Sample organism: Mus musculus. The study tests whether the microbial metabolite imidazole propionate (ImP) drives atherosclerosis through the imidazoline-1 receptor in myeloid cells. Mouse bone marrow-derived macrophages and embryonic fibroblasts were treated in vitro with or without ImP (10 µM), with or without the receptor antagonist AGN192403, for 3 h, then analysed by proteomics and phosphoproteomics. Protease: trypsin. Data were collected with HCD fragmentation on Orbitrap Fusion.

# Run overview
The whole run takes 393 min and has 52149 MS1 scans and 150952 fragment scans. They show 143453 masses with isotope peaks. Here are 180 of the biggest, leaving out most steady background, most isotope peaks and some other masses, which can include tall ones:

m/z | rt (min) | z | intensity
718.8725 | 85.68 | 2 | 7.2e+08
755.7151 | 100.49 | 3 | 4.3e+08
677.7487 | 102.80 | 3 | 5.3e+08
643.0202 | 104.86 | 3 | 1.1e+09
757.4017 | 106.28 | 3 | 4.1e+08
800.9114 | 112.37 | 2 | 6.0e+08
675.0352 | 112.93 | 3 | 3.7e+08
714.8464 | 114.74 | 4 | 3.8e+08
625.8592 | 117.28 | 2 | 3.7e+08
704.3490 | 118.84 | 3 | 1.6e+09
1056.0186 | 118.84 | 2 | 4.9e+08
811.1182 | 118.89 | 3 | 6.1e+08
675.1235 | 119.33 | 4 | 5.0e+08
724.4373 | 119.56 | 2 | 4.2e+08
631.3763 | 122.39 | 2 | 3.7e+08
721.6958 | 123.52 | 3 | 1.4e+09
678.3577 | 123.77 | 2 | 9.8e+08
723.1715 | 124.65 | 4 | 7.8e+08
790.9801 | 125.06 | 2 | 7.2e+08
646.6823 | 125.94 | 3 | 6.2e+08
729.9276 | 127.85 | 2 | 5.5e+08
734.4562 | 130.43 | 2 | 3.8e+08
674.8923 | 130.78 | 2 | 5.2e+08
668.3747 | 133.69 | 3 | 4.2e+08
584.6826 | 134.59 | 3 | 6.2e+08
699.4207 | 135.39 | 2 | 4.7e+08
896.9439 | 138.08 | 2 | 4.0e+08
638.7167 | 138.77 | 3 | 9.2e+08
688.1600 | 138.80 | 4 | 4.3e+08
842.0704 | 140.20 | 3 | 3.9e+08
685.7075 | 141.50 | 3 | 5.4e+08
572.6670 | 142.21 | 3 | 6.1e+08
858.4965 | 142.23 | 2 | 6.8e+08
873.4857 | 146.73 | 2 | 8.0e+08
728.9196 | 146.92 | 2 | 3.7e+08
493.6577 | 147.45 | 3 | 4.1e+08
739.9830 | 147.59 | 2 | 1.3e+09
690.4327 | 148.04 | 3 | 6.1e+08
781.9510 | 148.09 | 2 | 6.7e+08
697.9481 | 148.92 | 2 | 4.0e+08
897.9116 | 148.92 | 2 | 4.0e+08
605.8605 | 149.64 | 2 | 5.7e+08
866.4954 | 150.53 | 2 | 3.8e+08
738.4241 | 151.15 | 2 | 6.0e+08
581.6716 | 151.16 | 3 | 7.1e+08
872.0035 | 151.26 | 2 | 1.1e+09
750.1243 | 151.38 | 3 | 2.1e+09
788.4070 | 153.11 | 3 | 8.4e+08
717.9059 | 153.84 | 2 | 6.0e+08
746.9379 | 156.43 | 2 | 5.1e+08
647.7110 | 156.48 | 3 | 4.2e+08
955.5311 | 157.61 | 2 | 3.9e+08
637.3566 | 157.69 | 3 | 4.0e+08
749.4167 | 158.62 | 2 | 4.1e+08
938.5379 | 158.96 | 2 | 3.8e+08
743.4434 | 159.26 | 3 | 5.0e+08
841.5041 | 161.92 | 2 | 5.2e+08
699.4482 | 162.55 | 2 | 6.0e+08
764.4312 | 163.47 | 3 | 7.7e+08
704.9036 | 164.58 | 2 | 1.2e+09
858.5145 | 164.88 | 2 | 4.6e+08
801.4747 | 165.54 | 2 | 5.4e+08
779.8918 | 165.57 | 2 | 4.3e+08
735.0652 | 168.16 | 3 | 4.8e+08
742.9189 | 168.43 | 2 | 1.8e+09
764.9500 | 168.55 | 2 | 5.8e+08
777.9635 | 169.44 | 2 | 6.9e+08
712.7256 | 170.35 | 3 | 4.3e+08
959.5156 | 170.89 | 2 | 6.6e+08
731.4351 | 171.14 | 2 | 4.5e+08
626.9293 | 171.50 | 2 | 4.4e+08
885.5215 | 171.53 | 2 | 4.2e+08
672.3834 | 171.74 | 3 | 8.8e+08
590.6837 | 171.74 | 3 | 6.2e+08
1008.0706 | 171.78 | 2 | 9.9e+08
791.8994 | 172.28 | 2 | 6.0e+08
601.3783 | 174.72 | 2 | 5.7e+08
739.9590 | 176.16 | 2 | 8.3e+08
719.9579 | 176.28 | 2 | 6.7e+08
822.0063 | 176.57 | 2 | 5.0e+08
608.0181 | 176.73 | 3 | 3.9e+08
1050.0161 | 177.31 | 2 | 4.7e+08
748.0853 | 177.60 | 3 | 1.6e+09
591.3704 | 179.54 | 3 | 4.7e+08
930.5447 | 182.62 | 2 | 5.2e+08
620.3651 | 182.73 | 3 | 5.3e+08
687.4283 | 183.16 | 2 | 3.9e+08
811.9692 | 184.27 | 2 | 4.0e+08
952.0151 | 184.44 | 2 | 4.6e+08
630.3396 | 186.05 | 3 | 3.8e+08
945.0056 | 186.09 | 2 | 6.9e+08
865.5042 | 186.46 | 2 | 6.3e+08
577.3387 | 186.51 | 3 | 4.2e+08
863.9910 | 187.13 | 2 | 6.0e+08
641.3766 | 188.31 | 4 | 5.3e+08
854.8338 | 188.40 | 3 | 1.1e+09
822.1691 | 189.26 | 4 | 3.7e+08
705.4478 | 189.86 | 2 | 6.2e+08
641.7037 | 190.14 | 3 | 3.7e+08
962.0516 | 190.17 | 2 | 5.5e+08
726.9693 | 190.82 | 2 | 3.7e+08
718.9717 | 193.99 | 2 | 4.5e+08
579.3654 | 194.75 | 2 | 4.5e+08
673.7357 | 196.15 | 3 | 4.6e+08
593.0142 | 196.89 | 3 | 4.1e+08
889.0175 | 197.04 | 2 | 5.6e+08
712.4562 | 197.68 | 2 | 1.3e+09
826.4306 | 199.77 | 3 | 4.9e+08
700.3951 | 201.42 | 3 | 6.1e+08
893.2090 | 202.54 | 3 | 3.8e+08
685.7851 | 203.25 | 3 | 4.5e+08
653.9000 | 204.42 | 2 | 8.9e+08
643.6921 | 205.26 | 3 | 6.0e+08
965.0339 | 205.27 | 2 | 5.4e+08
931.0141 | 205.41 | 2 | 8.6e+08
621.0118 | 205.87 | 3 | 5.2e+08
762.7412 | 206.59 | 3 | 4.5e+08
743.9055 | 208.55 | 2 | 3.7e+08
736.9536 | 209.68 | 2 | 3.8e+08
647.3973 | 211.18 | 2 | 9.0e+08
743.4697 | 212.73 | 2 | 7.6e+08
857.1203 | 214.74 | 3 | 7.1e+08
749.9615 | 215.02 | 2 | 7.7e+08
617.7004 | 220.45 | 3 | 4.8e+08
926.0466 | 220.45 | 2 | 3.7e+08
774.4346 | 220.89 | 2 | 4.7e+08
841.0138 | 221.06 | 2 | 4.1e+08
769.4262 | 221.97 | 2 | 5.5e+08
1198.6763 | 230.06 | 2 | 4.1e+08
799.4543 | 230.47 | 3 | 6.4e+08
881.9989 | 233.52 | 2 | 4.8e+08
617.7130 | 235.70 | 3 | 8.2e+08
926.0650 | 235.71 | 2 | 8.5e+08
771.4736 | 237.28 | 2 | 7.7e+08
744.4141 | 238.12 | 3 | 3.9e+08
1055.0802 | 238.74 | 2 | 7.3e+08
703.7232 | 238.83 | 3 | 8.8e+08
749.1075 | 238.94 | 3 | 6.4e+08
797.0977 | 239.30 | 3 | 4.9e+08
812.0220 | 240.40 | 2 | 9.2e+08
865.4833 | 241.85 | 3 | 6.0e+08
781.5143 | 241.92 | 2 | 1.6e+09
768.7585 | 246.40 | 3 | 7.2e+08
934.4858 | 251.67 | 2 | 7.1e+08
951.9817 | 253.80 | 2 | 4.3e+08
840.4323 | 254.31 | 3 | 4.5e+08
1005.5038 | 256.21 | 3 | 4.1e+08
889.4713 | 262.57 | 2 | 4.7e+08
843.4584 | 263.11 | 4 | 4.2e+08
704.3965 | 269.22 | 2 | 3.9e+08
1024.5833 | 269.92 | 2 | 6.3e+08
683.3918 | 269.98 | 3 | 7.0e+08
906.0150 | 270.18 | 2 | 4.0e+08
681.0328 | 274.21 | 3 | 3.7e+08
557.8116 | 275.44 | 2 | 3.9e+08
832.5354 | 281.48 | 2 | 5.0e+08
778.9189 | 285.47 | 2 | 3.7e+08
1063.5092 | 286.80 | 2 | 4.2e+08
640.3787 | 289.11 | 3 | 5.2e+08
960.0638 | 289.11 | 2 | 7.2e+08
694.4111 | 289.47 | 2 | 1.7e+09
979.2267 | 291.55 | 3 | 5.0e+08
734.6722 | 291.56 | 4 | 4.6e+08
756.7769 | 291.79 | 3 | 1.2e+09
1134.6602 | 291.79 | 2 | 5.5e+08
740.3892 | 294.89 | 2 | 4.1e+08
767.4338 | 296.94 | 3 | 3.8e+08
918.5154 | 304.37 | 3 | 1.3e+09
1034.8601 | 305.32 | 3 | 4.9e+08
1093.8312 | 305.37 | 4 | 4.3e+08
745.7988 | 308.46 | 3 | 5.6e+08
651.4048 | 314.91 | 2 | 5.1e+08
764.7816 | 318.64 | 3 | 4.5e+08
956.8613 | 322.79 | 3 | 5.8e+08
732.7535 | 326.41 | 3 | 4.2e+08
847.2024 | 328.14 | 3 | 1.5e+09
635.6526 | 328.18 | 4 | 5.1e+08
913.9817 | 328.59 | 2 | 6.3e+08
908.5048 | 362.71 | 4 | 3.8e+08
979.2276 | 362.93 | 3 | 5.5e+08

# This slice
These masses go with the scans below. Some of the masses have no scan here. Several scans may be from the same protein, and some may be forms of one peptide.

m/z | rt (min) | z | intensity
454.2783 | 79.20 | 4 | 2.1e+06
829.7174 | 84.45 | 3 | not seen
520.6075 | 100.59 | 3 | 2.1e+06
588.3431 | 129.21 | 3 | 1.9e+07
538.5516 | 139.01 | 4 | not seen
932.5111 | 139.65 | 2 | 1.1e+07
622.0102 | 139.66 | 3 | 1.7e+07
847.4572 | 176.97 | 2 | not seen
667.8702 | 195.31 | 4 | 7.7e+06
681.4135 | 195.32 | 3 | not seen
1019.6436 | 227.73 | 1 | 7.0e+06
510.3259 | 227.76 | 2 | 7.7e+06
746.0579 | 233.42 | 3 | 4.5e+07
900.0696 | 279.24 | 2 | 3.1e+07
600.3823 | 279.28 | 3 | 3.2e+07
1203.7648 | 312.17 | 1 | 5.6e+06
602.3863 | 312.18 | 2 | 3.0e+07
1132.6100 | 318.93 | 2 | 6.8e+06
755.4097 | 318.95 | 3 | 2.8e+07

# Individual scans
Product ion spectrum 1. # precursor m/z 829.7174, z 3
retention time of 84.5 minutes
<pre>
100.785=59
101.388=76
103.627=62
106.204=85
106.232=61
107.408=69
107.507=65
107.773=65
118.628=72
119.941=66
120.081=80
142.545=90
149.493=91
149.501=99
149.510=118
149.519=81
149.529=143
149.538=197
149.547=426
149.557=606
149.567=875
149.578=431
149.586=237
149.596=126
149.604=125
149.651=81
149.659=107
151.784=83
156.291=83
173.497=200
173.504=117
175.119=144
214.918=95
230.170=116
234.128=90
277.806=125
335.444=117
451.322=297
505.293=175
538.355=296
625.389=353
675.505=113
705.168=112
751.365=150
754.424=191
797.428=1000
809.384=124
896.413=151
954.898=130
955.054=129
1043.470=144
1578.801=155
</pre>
Identified fragments:
mz,ion
451.322,y1 +K[+304.2071]
538.355,y2 +S
625.389,y3 +S
754.424,y4 +E
505.293,b2 +[+304.2071]-AE
809.384,b5 +SC[+57.0215]G
896.413,b6 +S
1043.470,b7 +F
120.081,imm F
Top hit: [+304.2071]-AESC[+57.0215]GSFDETESEESSK[+304.2071] [high, 99%]
Source protein: Sorting nexin-24 (Snx24, Q9CRB0)

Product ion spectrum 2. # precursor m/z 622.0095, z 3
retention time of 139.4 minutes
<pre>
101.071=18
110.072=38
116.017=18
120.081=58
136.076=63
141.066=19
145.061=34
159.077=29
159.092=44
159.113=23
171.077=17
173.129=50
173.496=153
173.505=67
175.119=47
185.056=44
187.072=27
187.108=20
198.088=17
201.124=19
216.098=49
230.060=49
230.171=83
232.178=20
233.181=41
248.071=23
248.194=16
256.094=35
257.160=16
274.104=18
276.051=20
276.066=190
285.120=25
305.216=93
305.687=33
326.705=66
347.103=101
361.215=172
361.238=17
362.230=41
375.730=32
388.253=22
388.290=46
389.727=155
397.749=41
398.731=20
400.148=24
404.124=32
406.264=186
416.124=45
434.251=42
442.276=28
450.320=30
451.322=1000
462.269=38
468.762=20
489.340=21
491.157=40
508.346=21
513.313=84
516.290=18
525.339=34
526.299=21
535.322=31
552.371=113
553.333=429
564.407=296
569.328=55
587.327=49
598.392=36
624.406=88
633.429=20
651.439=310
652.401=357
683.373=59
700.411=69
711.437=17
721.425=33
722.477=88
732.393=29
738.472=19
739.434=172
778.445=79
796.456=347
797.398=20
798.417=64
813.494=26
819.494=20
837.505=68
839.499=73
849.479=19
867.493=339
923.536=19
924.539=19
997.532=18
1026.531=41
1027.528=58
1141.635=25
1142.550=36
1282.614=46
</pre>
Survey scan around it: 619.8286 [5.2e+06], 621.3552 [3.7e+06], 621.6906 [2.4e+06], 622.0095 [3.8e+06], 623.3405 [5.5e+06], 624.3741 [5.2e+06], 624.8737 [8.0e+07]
Identified fragments:
mz,ion
451.322,y1 +K[+304.2071]
564.407,y2 +I
651.439,y3 +S
722.477,y4 +A
837.505,y5 +D
997.532,y6 +C[+57.0215]
406.264,b1 +[+304.2071]-T
553.333,b2 +F
652.401,b3 +V
739.434,b4 +S
796.456,b5 +G
867.493,b6 +A
1027.528,b7 +C[+57.0215]
1142.550,b8 +D
633.429,y3-H2O
819.494,y5-H2O
535.322,b2-H2O
721.425,b4-H2O
778.445,b5-H2O
849.479,b6-H2O
1282.614,b10-H2O
525.339,a2
624.406,a3
711.437,a4
839.499,a6
141.066,AS-H2O internal
145.061,SG internal
159.077,AS internal
159.113,VS-CO internal
173.129,SI-CO internal
187.072,DA internal
187.108,VS internal
198.088,SGA-H2O internal
201.124,SI internal
216.098,SGA internal
248.071,C[+57.0215]D-CO internal
256.094,DAS-H2O internal
274.104,DAS internal
276.066,C[+57.0215]D internal
347.103,AC[+57.0215]D internal
404.124,GAC[+57.0215]D internal
120.081,imm F
305.216,intact tag
Top hit: [+304.2071]-TFVSGAC[+57.0215]DASIK[+304.2071] [high, 99%]
Source protein: Guanine nucleotide-binding protein G(I)/G(S)/G(T) subunit beta-2 (Gnb2, P62880)

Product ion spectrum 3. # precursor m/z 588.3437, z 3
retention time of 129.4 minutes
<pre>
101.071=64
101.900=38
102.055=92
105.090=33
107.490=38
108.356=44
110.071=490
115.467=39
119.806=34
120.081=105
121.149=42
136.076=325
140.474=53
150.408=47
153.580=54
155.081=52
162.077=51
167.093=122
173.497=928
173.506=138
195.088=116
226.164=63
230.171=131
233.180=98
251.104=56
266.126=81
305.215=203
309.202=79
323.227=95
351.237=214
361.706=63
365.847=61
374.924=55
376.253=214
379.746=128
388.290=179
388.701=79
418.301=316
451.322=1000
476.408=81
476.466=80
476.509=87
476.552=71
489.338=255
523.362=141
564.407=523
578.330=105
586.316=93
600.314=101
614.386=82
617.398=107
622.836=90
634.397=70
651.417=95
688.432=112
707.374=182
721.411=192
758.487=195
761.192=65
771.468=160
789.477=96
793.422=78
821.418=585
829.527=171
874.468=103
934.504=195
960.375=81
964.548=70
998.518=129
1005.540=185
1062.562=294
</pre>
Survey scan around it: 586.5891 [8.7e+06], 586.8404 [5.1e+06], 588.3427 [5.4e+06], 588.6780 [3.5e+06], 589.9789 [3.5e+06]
Identified fragments:
mz,ion
451.322,y1 +K[+304.2071]
226.164,y1^2
564.407,y2 +L
351.237,y3^2 +H
758.487,y4 +G
379.746,y4^2
829.527,y5 +A
418.301,b1 +[+304.2071]-L
578.330,b2 +C[+57.0215]
707.374,b3 +E
821.418,b4 +N
934.504,b5 +I
1005.540,b6 +A
1062.562,b7 +G
600.314,b8^2 +H
793.422,a4
167.093,GH-CO internal
195.088,GH internal
266.126,AGH internal
102.055,imm E
110.071,imm H
305.215,intact tag
Top hit: [+304.2071]-LC[+57.0215]ENIAGHLK[+304.2071] [high, 99%]
Source protein: Catalase (Cat, P24270)

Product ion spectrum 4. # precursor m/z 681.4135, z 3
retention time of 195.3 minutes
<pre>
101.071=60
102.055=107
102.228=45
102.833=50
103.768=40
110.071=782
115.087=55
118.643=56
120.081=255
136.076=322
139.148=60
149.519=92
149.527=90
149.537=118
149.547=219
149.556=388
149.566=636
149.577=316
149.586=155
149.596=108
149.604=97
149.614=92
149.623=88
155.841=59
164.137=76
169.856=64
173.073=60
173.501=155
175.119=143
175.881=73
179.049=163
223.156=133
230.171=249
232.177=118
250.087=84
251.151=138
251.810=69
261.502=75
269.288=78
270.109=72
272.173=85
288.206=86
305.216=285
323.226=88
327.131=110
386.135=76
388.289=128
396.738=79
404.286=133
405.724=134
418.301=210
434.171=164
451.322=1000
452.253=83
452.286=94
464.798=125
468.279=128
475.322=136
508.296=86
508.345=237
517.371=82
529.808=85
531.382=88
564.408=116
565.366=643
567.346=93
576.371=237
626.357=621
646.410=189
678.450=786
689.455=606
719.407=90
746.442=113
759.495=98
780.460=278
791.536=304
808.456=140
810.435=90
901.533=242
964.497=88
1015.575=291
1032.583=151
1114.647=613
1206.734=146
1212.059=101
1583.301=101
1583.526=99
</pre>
Identified fragments:
mz,ion
451.322,y1 +K[+304.2071]
508.345,y2 +G
565.366,y3 +G
678.450,y4 +I
791.536,y5 +I
464.798,y6^2 +H
475.322,b2 +[+304.2071]-GL
576.371,b3 +T
689.455,b4 +I
901.533,b6 +PD
1015.575,b8 +GG
1114.647,b9 +V
626.357,b10^2 +H
223.156,HI-CO internal
251.151,HI internal
270.109,PDG internal
327.131,PDGG internal
110.071,imm H
305.216,intact tag
Top hit: [+304.2071]-GLTIPDGGVHIIGGK[+304.2071] [high, 98%]
Source protein: RNA-binding protein 12B-A (Rbm12b1, Q80YR9) (or a close relative)

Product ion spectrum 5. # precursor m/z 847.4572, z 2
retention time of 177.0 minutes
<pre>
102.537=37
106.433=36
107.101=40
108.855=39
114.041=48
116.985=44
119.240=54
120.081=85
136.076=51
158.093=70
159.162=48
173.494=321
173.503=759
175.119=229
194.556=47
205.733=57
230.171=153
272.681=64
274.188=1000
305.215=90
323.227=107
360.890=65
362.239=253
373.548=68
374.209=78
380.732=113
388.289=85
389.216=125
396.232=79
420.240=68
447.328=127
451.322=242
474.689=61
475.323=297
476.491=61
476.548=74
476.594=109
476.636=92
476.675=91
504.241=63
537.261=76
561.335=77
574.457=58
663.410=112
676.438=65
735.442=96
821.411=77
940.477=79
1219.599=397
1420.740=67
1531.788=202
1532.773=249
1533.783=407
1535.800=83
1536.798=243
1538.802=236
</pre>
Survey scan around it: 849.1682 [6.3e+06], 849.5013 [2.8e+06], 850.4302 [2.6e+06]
Identified fragments:
mz,ion
175.119,y1 +R
274.188,y2 +V
389.216,y3 +D
504.241,y4 +D
1219.599,y10
362.239,b1 +[+304.2071]-G
475.323,b2 +L
735.442,b4 +PY
1420.740,b10
158.093,y1-NH3
447.328,a2
374.209,LPY internal
136.076,imm Y
305.215,intact tag
Top hit: [+304.2071]-GLPYLVNEDDVR [high, 99%]
Source protein: RNA-binding protein 12B-A (Rbm12b1, Q80YR9) (or a close relative)

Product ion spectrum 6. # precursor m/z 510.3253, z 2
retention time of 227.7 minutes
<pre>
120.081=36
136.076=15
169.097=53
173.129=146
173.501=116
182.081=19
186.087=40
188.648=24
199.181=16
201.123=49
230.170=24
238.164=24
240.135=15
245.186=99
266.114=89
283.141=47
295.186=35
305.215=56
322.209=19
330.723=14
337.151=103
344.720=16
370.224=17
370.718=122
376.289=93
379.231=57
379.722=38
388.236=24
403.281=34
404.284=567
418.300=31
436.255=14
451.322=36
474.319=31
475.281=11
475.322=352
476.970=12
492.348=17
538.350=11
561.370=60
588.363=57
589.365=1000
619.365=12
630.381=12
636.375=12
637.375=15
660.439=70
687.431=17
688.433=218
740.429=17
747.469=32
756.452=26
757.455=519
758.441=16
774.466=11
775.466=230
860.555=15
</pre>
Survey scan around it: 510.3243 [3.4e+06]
Identified fragments:
mz,ion
245.186,y2 +LL
404.284,b1 +[+304.2071]-V
475.322,b2 +A
589.365,b3 +N
688.433,b4 +V
775.466,b5 +S
757.455,b5-H2O
758.441,b5-NH3
376.289,a1
561.370,a3
660.439,a4
747.469,a5
173.129,SL-CO internal
186.087,AN internal
201.123,SL internal
305.215,intact tag
Top hit: [+304.2071]-VANVSLL [fairly high, 95%]
Source protein: Small ribosomal subunit protein uS12 (Rps23, P62267)

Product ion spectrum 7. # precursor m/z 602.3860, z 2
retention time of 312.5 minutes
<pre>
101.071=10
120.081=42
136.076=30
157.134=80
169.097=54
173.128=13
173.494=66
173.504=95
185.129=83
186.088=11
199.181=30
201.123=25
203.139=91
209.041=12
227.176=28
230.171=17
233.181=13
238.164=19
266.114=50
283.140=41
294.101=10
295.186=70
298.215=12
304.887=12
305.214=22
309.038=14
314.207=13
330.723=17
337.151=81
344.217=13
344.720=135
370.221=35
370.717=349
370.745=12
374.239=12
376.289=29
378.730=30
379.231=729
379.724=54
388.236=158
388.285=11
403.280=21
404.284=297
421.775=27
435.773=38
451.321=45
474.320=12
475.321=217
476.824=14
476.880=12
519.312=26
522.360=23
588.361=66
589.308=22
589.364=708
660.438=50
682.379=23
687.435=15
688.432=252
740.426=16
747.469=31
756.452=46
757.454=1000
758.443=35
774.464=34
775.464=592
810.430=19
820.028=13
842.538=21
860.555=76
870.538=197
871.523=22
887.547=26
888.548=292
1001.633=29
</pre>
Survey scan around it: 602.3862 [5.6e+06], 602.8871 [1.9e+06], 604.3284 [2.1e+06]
Relative to scan 6, the neutral mass is about 184.12 Da heavier. Shared peaks include scan 6's b1, b2, b3, b4 and b5.
Identified fragments:
mz,ion
203.139,y2 +AL
404.284,b1 +[+304.2071]-V
475.321,b2 +A
589.364,b3 +N
688.432,b4 +V
775.464,b5 +S
888.548,b6 +L
1001.633,b7 +L
185.129,y2-H2O
298.215,y3-H2O
757.454,b5-H2O
758.443,b5-NH3
870.538,b6-H2O
871.523,b6-NH3
376.289,a1
660.438,a4
747.469,a5
860.555,a6
173.128,SL-CO internal
186.088,AN internal
199.181,LL-CO internal
201.123,SL internal
227.176,LL internal
314.207,SLL internal
305.214,intact tag
Top hit: [+304.2071]-VANVSLLAL [high, 99%]
Source protein: Small ribosomal subunit protein uS12 (Rps23, P62267)

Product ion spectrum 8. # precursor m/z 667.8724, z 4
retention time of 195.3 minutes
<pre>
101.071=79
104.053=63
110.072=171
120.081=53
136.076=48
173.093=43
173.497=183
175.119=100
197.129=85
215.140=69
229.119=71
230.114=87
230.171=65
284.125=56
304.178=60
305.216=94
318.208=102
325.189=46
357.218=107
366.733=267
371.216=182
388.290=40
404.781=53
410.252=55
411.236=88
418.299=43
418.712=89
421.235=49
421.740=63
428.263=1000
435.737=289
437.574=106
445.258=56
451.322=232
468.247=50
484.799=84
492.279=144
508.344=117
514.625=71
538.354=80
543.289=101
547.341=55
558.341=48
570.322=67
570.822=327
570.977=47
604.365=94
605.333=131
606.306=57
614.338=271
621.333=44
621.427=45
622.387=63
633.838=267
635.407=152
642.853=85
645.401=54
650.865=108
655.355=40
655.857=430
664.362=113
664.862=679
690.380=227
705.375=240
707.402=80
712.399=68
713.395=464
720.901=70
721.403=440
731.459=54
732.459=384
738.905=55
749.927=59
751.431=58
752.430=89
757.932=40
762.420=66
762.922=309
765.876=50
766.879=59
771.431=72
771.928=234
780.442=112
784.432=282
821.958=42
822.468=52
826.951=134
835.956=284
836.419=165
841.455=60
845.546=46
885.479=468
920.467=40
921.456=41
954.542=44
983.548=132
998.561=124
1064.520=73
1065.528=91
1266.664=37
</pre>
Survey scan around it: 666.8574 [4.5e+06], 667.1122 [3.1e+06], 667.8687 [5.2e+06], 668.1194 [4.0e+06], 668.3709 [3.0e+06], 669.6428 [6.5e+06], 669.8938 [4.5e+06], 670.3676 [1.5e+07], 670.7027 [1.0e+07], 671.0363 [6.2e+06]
Identified fragments:
mz,ion
175.119,y1 +R
428.263,y4 +PVG
543.289,y5 +D
713.395,y7 +GL
784.432,y8 +A
885.479,y9 +T
998.561,y10 +I
404.781,b2^2 +[+304.2071]-K[+304.2071]A
484.799,b3^2 +C[+57.0215]
570.822,b5^2 +GD
614.338,b6^2 +S
664.862,b7^2 +T
721.403,b8^2 +L
771.928,b9^2 +T
835.956,b10^2 +Q
410.252,y4-H2O
411.236,y4-NH3
605.333,b6-H2O^2
655.857,b7-H2O^2
712.399,b8-H2O^2
762.922,b9-H2O^2
826.951,b10-H2O^2
173.093,TA internal
197.129,PV internal
215.140,TL internal
229.119,LD internal
230.114,TQ internal
101.071,imm Q
305.216,intact tag
Top hit: [+304.2071]-K[+304.2071]AC[+57.0215]GDSTLTQITAGLDPVGR [high, 99%]
Source protein: Guanine nucleotide-binding protein G(I)/G(S)/G(T) subunit beta-2 (Gnb2, P62880)
Probably co-isolated: [+304.2071]-LEGHELPADLPPHLIPPSK[+304.2071]/4 at m/z 667.89, with y1 451.322, y2 538.354, b2 547.341, b3 604.365, y3 635.407, y4 732.459, y5 845.546, b6 983.548, b9 1266.664

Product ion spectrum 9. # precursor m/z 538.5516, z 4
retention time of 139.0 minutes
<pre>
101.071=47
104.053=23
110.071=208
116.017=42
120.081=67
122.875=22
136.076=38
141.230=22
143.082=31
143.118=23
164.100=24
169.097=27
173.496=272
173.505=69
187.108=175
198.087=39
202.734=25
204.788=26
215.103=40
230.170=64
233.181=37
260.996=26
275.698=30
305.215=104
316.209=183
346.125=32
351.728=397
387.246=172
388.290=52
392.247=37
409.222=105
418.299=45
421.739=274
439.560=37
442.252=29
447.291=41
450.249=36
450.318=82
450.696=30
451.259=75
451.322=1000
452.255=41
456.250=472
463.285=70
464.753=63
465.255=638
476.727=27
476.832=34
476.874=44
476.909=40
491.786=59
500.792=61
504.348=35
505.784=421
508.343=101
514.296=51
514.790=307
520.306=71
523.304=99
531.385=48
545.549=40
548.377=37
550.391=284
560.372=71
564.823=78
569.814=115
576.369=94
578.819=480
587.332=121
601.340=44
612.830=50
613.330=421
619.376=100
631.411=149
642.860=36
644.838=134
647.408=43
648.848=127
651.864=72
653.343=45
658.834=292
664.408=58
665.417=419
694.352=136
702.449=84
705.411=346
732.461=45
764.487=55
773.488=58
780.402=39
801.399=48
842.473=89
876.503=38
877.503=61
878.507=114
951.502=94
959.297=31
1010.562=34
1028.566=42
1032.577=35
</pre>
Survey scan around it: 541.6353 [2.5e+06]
Identified fragments:
mz,ion
451.322,y1 +K[+304.2071]
550.391,y2 +V
275.698,y2^2
665.417,y3 +D
764.487,y4 +V
392.247,b1 +[+304.2071]-S
463.285,b2 +A
576.369,b3 +L
705.411,b4 +E
842.473,b5 +H
421.739,b5^2
465.255,b6^2 +S
1028.566,b7 +V
514.790,b7^2
578.819,b8^2 +Q
658.834,b9^2 +C[+57.0215]
694.352,b10^2 +A
801.399,b12^2 +VD
647.408,y3-H2O
456.250,b6-H2O^2
1010.562,b7-H2O
505.784,b7-H2O^2
569.814,b8-H2O^2
548.377,a3
169.097,SV-H2O internal
187.108,SV internal
215.103,VD internal
101.071,imm Q
110.071,imm H
305.215,intact tag
Top hit: [+304.2071]-SALEHSVQC[+57.0215]AVDVK[+304.2071] [high, 99%]
Source protein: Catalase (Cat, P24270)

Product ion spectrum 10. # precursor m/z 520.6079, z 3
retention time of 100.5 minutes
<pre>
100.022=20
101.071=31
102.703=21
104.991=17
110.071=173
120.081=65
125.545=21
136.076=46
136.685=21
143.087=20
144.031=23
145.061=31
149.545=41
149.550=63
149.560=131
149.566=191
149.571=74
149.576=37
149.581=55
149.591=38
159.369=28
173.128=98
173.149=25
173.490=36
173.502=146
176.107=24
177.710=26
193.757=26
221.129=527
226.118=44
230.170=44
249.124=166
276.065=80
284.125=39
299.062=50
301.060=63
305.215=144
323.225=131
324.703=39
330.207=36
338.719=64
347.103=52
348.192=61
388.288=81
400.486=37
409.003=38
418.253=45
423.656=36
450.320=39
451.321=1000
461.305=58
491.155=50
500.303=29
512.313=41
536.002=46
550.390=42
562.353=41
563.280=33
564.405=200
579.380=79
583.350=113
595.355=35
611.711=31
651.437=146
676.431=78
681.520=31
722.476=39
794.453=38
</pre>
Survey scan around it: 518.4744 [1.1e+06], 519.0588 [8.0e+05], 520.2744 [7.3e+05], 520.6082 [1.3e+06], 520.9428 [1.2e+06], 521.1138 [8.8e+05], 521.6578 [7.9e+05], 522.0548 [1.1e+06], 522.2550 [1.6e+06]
Compared with scan 2, the neutral mass is about 304.20 Da lighter. Recurring here: that scan's y1, y2, y3 and y4. Moved by the same mass: scan 2's b2 to 249.124, b3 to 348.192, b6 to 563.280.
Identified fragments:
mz,ion
451.321,y1 +K[+304.2071]
564.405,y2 +I
651.437,y3 +S
722.476,y4 +A
249.124,b2 +TF
348.192,b3 +V
563.280,b6 +SGA
221.129,a2
145.061,SG internal
276.065,C[+57.0215]D internal
347.103,AC[+57.0215]D internal
120.081,imm F
305.215,intact tag
Top hit: TFVSGAC[+57.0215]DASIK[+304.2071] [high, 99%]
Source protein: Guanine nucleotide-binding protein G(I)/G(S)/G(T) subunit beta-2 (Gnb2, P62880)

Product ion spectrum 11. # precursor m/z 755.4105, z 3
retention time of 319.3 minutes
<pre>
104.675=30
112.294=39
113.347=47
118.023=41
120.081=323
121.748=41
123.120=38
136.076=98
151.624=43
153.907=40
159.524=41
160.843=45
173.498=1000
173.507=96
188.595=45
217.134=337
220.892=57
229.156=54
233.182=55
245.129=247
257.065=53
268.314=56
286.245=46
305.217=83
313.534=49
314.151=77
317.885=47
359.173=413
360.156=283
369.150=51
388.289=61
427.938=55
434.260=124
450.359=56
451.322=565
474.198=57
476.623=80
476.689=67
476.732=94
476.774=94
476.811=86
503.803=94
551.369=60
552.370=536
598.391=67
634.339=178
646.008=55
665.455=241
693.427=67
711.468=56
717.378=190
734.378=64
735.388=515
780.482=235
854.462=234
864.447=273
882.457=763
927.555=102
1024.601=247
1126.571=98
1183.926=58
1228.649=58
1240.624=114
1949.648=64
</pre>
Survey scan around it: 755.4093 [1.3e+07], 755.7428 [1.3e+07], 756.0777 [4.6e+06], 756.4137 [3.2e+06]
Identified fragments:
mz,ion
451.322,y1 +K[+304.2071]
552.370,y2 +T
665.455,y3 +L
780.482,y4 +D
927.555,y5 +F
1024.601,y6 +P
434.260,b1 +[+304.2071]-E
634.339,b3 +AE
735.388,b4 +T
882.457,b5 +F
1126.571,b7 +PF
1240.624,b8 +N
503.803,y6-H2O^2
717.378,b4-H2O
864.447,b5-H2O
854.462,a5
217.134,FP-CO internal
245.129,FP internal
359.173,PFN internal
360.156,PFD internal
474.198,NPFD internal
120.081,imm F
305.217,intact tag
Top hit: [+304.2071]-EAETFPFNPFDLTK[+304.2071] [high, 99%]
Source protein: Catalase (Cat, P24270)

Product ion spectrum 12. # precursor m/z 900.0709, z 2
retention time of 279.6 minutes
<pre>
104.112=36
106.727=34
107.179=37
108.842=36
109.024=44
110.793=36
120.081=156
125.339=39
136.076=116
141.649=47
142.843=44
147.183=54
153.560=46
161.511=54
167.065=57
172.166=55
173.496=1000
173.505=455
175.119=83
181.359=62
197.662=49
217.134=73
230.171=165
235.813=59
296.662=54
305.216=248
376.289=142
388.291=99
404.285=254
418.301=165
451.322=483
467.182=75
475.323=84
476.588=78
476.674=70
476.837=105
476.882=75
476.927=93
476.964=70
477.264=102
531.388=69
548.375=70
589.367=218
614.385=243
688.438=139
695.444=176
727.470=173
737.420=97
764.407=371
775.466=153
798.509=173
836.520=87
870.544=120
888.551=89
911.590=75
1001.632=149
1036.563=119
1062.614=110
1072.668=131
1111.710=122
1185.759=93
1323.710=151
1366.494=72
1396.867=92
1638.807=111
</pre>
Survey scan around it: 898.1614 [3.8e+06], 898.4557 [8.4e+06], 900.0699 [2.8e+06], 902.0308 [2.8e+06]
Against scan 7, this peptide measures about 595.37 Da heavier. Recurring here: scan 7's b1, b2, b3, b4, b5, b6 and b7. Shifted by that mass: that scan's y2 to 798.509 (y4 here).
Identified fragments:
mz,ion
451.322,y1 +K[+304.2071]
614.385,y2 +Y
727.470,y3 +L
798.509,y4 +A
911.590,y5 +L
1111.710,y7 +SL
404.285,b1 +[+304.2071]-V
475.323,b2 +A
589.367,b3 +N
688.438,b4 +V
775.466,b5 +S
888.551,b6 +L
1001.632,b7 +L
1072.668,b8 +A
1185.759,b9 +L
870.544,b6-H2O
376.289,a1
136.076,imm Y
305.216,intact tag
Top hit: [+304.2071]-VANVSLLALYK[+304.2071] [high, 99%]
Source protein: Small ribosomal subunit protein uS12 (Rps23, P62267)

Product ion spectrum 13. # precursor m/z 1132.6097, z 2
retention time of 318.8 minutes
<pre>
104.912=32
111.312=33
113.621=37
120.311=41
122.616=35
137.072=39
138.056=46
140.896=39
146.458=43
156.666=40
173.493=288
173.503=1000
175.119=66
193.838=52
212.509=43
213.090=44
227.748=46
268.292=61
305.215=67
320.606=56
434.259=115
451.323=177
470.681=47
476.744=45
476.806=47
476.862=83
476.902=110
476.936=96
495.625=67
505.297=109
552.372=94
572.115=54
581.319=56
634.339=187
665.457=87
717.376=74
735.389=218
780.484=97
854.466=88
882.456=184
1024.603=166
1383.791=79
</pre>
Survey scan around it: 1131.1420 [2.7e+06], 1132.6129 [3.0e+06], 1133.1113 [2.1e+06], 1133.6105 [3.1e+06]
The same neutral mass as scan 11, in a different charge state. Shared peaks include scan 11's b3, b4, b5, y1, y2, y3, y4 and y6.
Identified fragments:
mz,ion
451.323,y1 +K[+304.2071]
552.372,y2 +T
665.457,y3 +L
780.484,y4 +D
1024.603,y6 +PF
434.259,b1 +[+304.2071]-E
505.297,b2 +A
634.339,b3 +E
735.389,b4 +T
882.456,b5 +F
717.376,b4-H2O
854.466,a5
305.215,intact tag
Top hit: [+304.2071]-EAETFPFNPFDLTK[+304.2071] [high, 99%]
Source protein: Catalase (Cat, P24270)

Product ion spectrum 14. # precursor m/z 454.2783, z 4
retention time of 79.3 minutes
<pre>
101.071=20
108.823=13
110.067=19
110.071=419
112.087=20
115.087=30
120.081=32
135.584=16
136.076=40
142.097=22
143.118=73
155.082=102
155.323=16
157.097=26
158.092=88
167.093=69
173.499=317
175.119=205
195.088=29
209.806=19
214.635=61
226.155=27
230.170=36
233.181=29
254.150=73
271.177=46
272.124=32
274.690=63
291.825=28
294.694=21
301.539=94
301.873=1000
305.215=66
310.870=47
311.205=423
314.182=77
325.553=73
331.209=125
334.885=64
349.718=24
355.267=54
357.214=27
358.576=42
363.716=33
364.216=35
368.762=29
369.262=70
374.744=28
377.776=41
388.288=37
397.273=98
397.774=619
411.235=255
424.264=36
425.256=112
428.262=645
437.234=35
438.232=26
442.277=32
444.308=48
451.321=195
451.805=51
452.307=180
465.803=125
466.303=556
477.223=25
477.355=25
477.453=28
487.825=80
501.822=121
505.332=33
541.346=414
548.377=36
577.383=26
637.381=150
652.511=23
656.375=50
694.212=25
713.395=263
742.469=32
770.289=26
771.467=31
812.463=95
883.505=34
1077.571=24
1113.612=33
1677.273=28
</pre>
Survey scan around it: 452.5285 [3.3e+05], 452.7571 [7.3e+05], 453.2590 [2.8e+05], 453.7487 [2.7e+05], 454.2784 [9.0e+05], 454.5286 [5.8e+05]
Identified fragments:
mz,ion
175.119,y1 +R
331.209,y3 +GV
428.262,y4 +P
214.635,y4^2
541.346,y5 +I
271.177,y5^2
656.375,y6 +D
713.395,y7 +G
812.463,y8 +V
883.505,y9 +A
369.262,b1^2 +[+304.2071]-K[+304.2071]
397.774,b2^2 +G
466.303,b3^2 +H
311.205,b3^3
501.822,b4^2 +A
334.885,b4^3
637.381,b7^2 +VGD
425.256,b7^3
158.092,y1-NH3
314.182,y3-NH3
411.235,y4-NH3
155.082,PG internal
157.097,VG internal
167.093,GH-CO internal
195.088,GH internal
254.150,PGV internal
272.124,VGD internal
110.071,imm H
112.087,imm R-NH3
305.215,intact tag
Top hit: [+304.2071]-K[+304.2071]GHAVGDIPGVR [high, 99%]
Source protein: Small ribosomal subunit protein uS12 (Rps23, P62267)

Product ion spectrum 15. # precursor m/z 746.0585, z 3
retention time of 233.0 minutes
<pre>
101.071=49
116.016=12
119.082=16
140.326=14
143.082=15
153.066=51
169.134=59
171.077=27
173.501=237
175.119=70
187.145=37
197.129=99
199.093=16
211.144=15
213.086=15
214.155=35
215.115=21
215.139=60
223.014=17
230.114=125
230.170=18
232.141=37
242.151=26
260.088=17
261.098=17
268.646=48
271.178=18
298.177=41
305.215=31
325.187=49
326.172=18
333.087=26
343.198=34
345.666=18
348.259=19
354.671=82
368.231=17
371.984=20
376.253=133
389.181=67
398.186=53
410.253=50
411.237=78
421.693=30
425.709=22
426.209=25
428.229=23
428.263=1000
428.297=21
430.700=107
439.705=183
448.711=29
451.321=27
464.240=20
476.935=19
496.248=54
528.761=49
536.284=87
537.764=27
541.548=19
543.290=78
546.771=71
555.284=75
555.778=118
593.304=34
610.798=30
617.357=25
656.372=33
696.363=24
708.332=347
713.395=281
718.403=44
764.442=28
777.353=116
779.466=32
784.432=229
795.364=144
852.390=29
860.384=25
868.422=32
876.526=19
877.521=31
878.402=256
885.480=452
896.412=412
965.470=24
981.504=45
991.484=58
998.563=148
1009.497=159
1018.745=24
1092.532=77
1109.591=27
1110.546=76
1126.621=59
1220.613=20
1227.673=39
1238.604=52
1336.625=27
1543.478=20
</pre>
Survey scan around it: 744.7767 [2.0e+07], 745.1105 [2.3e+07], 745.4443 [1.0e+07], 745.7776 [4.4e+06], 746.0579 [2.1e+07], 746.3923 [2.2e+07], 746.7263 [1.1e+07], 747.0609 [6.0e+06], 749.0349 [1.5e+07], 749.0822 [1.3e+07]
Relative to scan 8, the neutral mass is about 432.31 Da lighter. Shared peaks include that scan's y1, y4, y5, y7, y8, y9 and y10.
Identified fragments:
mz,ion
175.119,y1 +R
232.141,y2 +G
428.263,y4 +PV
543.290,y5 +D
656.372,y6 +L
713.395,y7 +G
784.432,y8 +A
885.480,y9 +T
998.563,y10 +I
1126.621,y11 +Q
1227.673,y12 +T
376.253,b1 +[+304.2071]-A
536.284,b2 +C[+57.0215]
593.304,b3 +G
708.332,b4 +D
795.364,b5 +S
896.412,b6 +T
1009.497,b7 +L
1110.546,b8 +T
1238.604,b9 +Q
215.115,y2-NH3
410.253,y4-H2O
411.237,y4-NH3
696.363,y7-NH3
1109.591,y11-NH3
777.353,b5-H2O
878.402,b6-H2O
991.484,b7-H2O
1092.532,b8-H2O
348.259,a1
868.422,a6
981.504,a7
169.134,PV-CO internal
187.145,TL-CO internal
197.129,PV internal
213.086,DP internal
214.155,QI-CO internal
215.139,TL internal
230.114,TQ internal
242.151,QI internal
260.088,GDS internal
325.187,LTQ-H2O internal
326.172,LDP internal
333.087,C[+57.0215]GD internal
343.198,LTQ internal
101.071,imm Q
305.215,intact tag
Top hit: [+304.2071]-AC[+57.0215]GDSTLTQITAGLDPVGR [high, 99%]
Source protein: Guanine nucleotide-binding protein G(I)/G(S)/G(T) subunit beta-2 (Gnb2, P62880)

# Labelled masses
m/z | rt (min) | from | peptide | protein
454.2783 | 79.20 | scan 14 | [+304.2071]-K[+304.2071]GHAVGDIPGVR | Rps23
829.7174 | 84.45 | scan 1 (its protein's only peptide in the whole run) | [+304.2071]-AESC[+57.0215]GSFDETESEESSK[+304.2071] | Snx24 (rests on one peptide)
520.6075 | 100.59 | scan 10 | TFVSGAC[+57.0215]DASIK[+304.2071] | Gnb2
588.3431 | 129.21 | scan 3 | [+304.2071]-LC[+57.0215]ENIAGHLK[+304.2071] | Cat
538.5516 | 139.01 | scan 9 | [+304.2071]-SALEHSVQC[+57.0215]AVDVK[+304.2071] | Cat
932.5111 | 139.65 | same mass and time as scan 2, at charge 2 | [+304.2071]-TFVSGAC[+57.0215]DASIK[+304.2071] | Gnb2
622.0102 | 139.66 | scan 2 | [+304.2071]-TFVSGAC[+57.0215]DASIK[+304.2071] | Gnb2
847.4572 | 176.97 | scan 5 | [+304.2071]-GLPYLVNEDDVR | Rbm12b1 (or a close relative)
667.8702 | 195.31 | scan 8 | [+304.2071]-K[+304.2071]AC[+57.0215]GDSTLTQITAGLDPVGR | Gnb2
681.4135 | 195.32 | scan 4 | [+304.2071]-GLTIPDGGVHIIGGK[+304.2071] | Rbm12b1 (or a close relative)
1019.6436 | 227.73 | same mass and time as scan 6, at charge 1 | [+304.2071]-VANVSLL | Rps23
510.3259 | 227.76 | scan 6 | [+304.2071]-VANVSLL | Rps23
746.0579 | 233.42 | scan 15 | [+304.2071]-AC[+57.0215]GDSTLTQITAGLDPVGR | Gnb2
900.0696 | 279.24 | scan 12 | [+304.2071]-VANVSLLALYK[+304.2071] | Rps23
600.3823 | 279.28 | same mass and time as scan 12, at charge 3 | [+304.2071]-VANVSLLALYK[+304.2071] | Rps23
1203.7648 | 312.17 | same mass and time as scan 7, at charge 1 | [+304.2071]-VANVSLLAL | Rps23
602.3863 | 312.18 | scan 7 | [+304.2071]-VANVSLLAL | Rps23
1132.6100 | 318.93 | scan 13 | [+304.2071]-EAETFPFNPFDLTK[+304.2071] | Cat
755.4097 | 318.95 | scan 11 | [+304.2071]-EAETFPFNPFDLTK[+304.2071] | Cat

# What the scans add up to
- Scans 2, 8, 10 and 15: 3 peptides of Guanine nucleotide-binding protein G(I)/G(S)/G(T) subunit beta-2 (Gnb2, P62880). These scans cover residues 23-42 and 198-209 of its 340 residues.
- Scans 3, 9, 11 and 13: 3 peptides of Catalase (Cat, P24270). These scans cover residues 288-301, 417-430 and 459-468 of its 527 residues.
- Scans 4 and 5: 2 peptides of RNA-binding protein 12B-A (Rbm12b1, Q80YR9). These scans cover residues 25-39 and 160-171 of its 836 residues. Each could also come from a close relative.
- Scans 6, 7, 12 and 14: 4 peptides of Small ribosomal subunit protein uS12 (Rps23, P62267). These scans cover residues 108-119 and 125-135 of its 143 residues.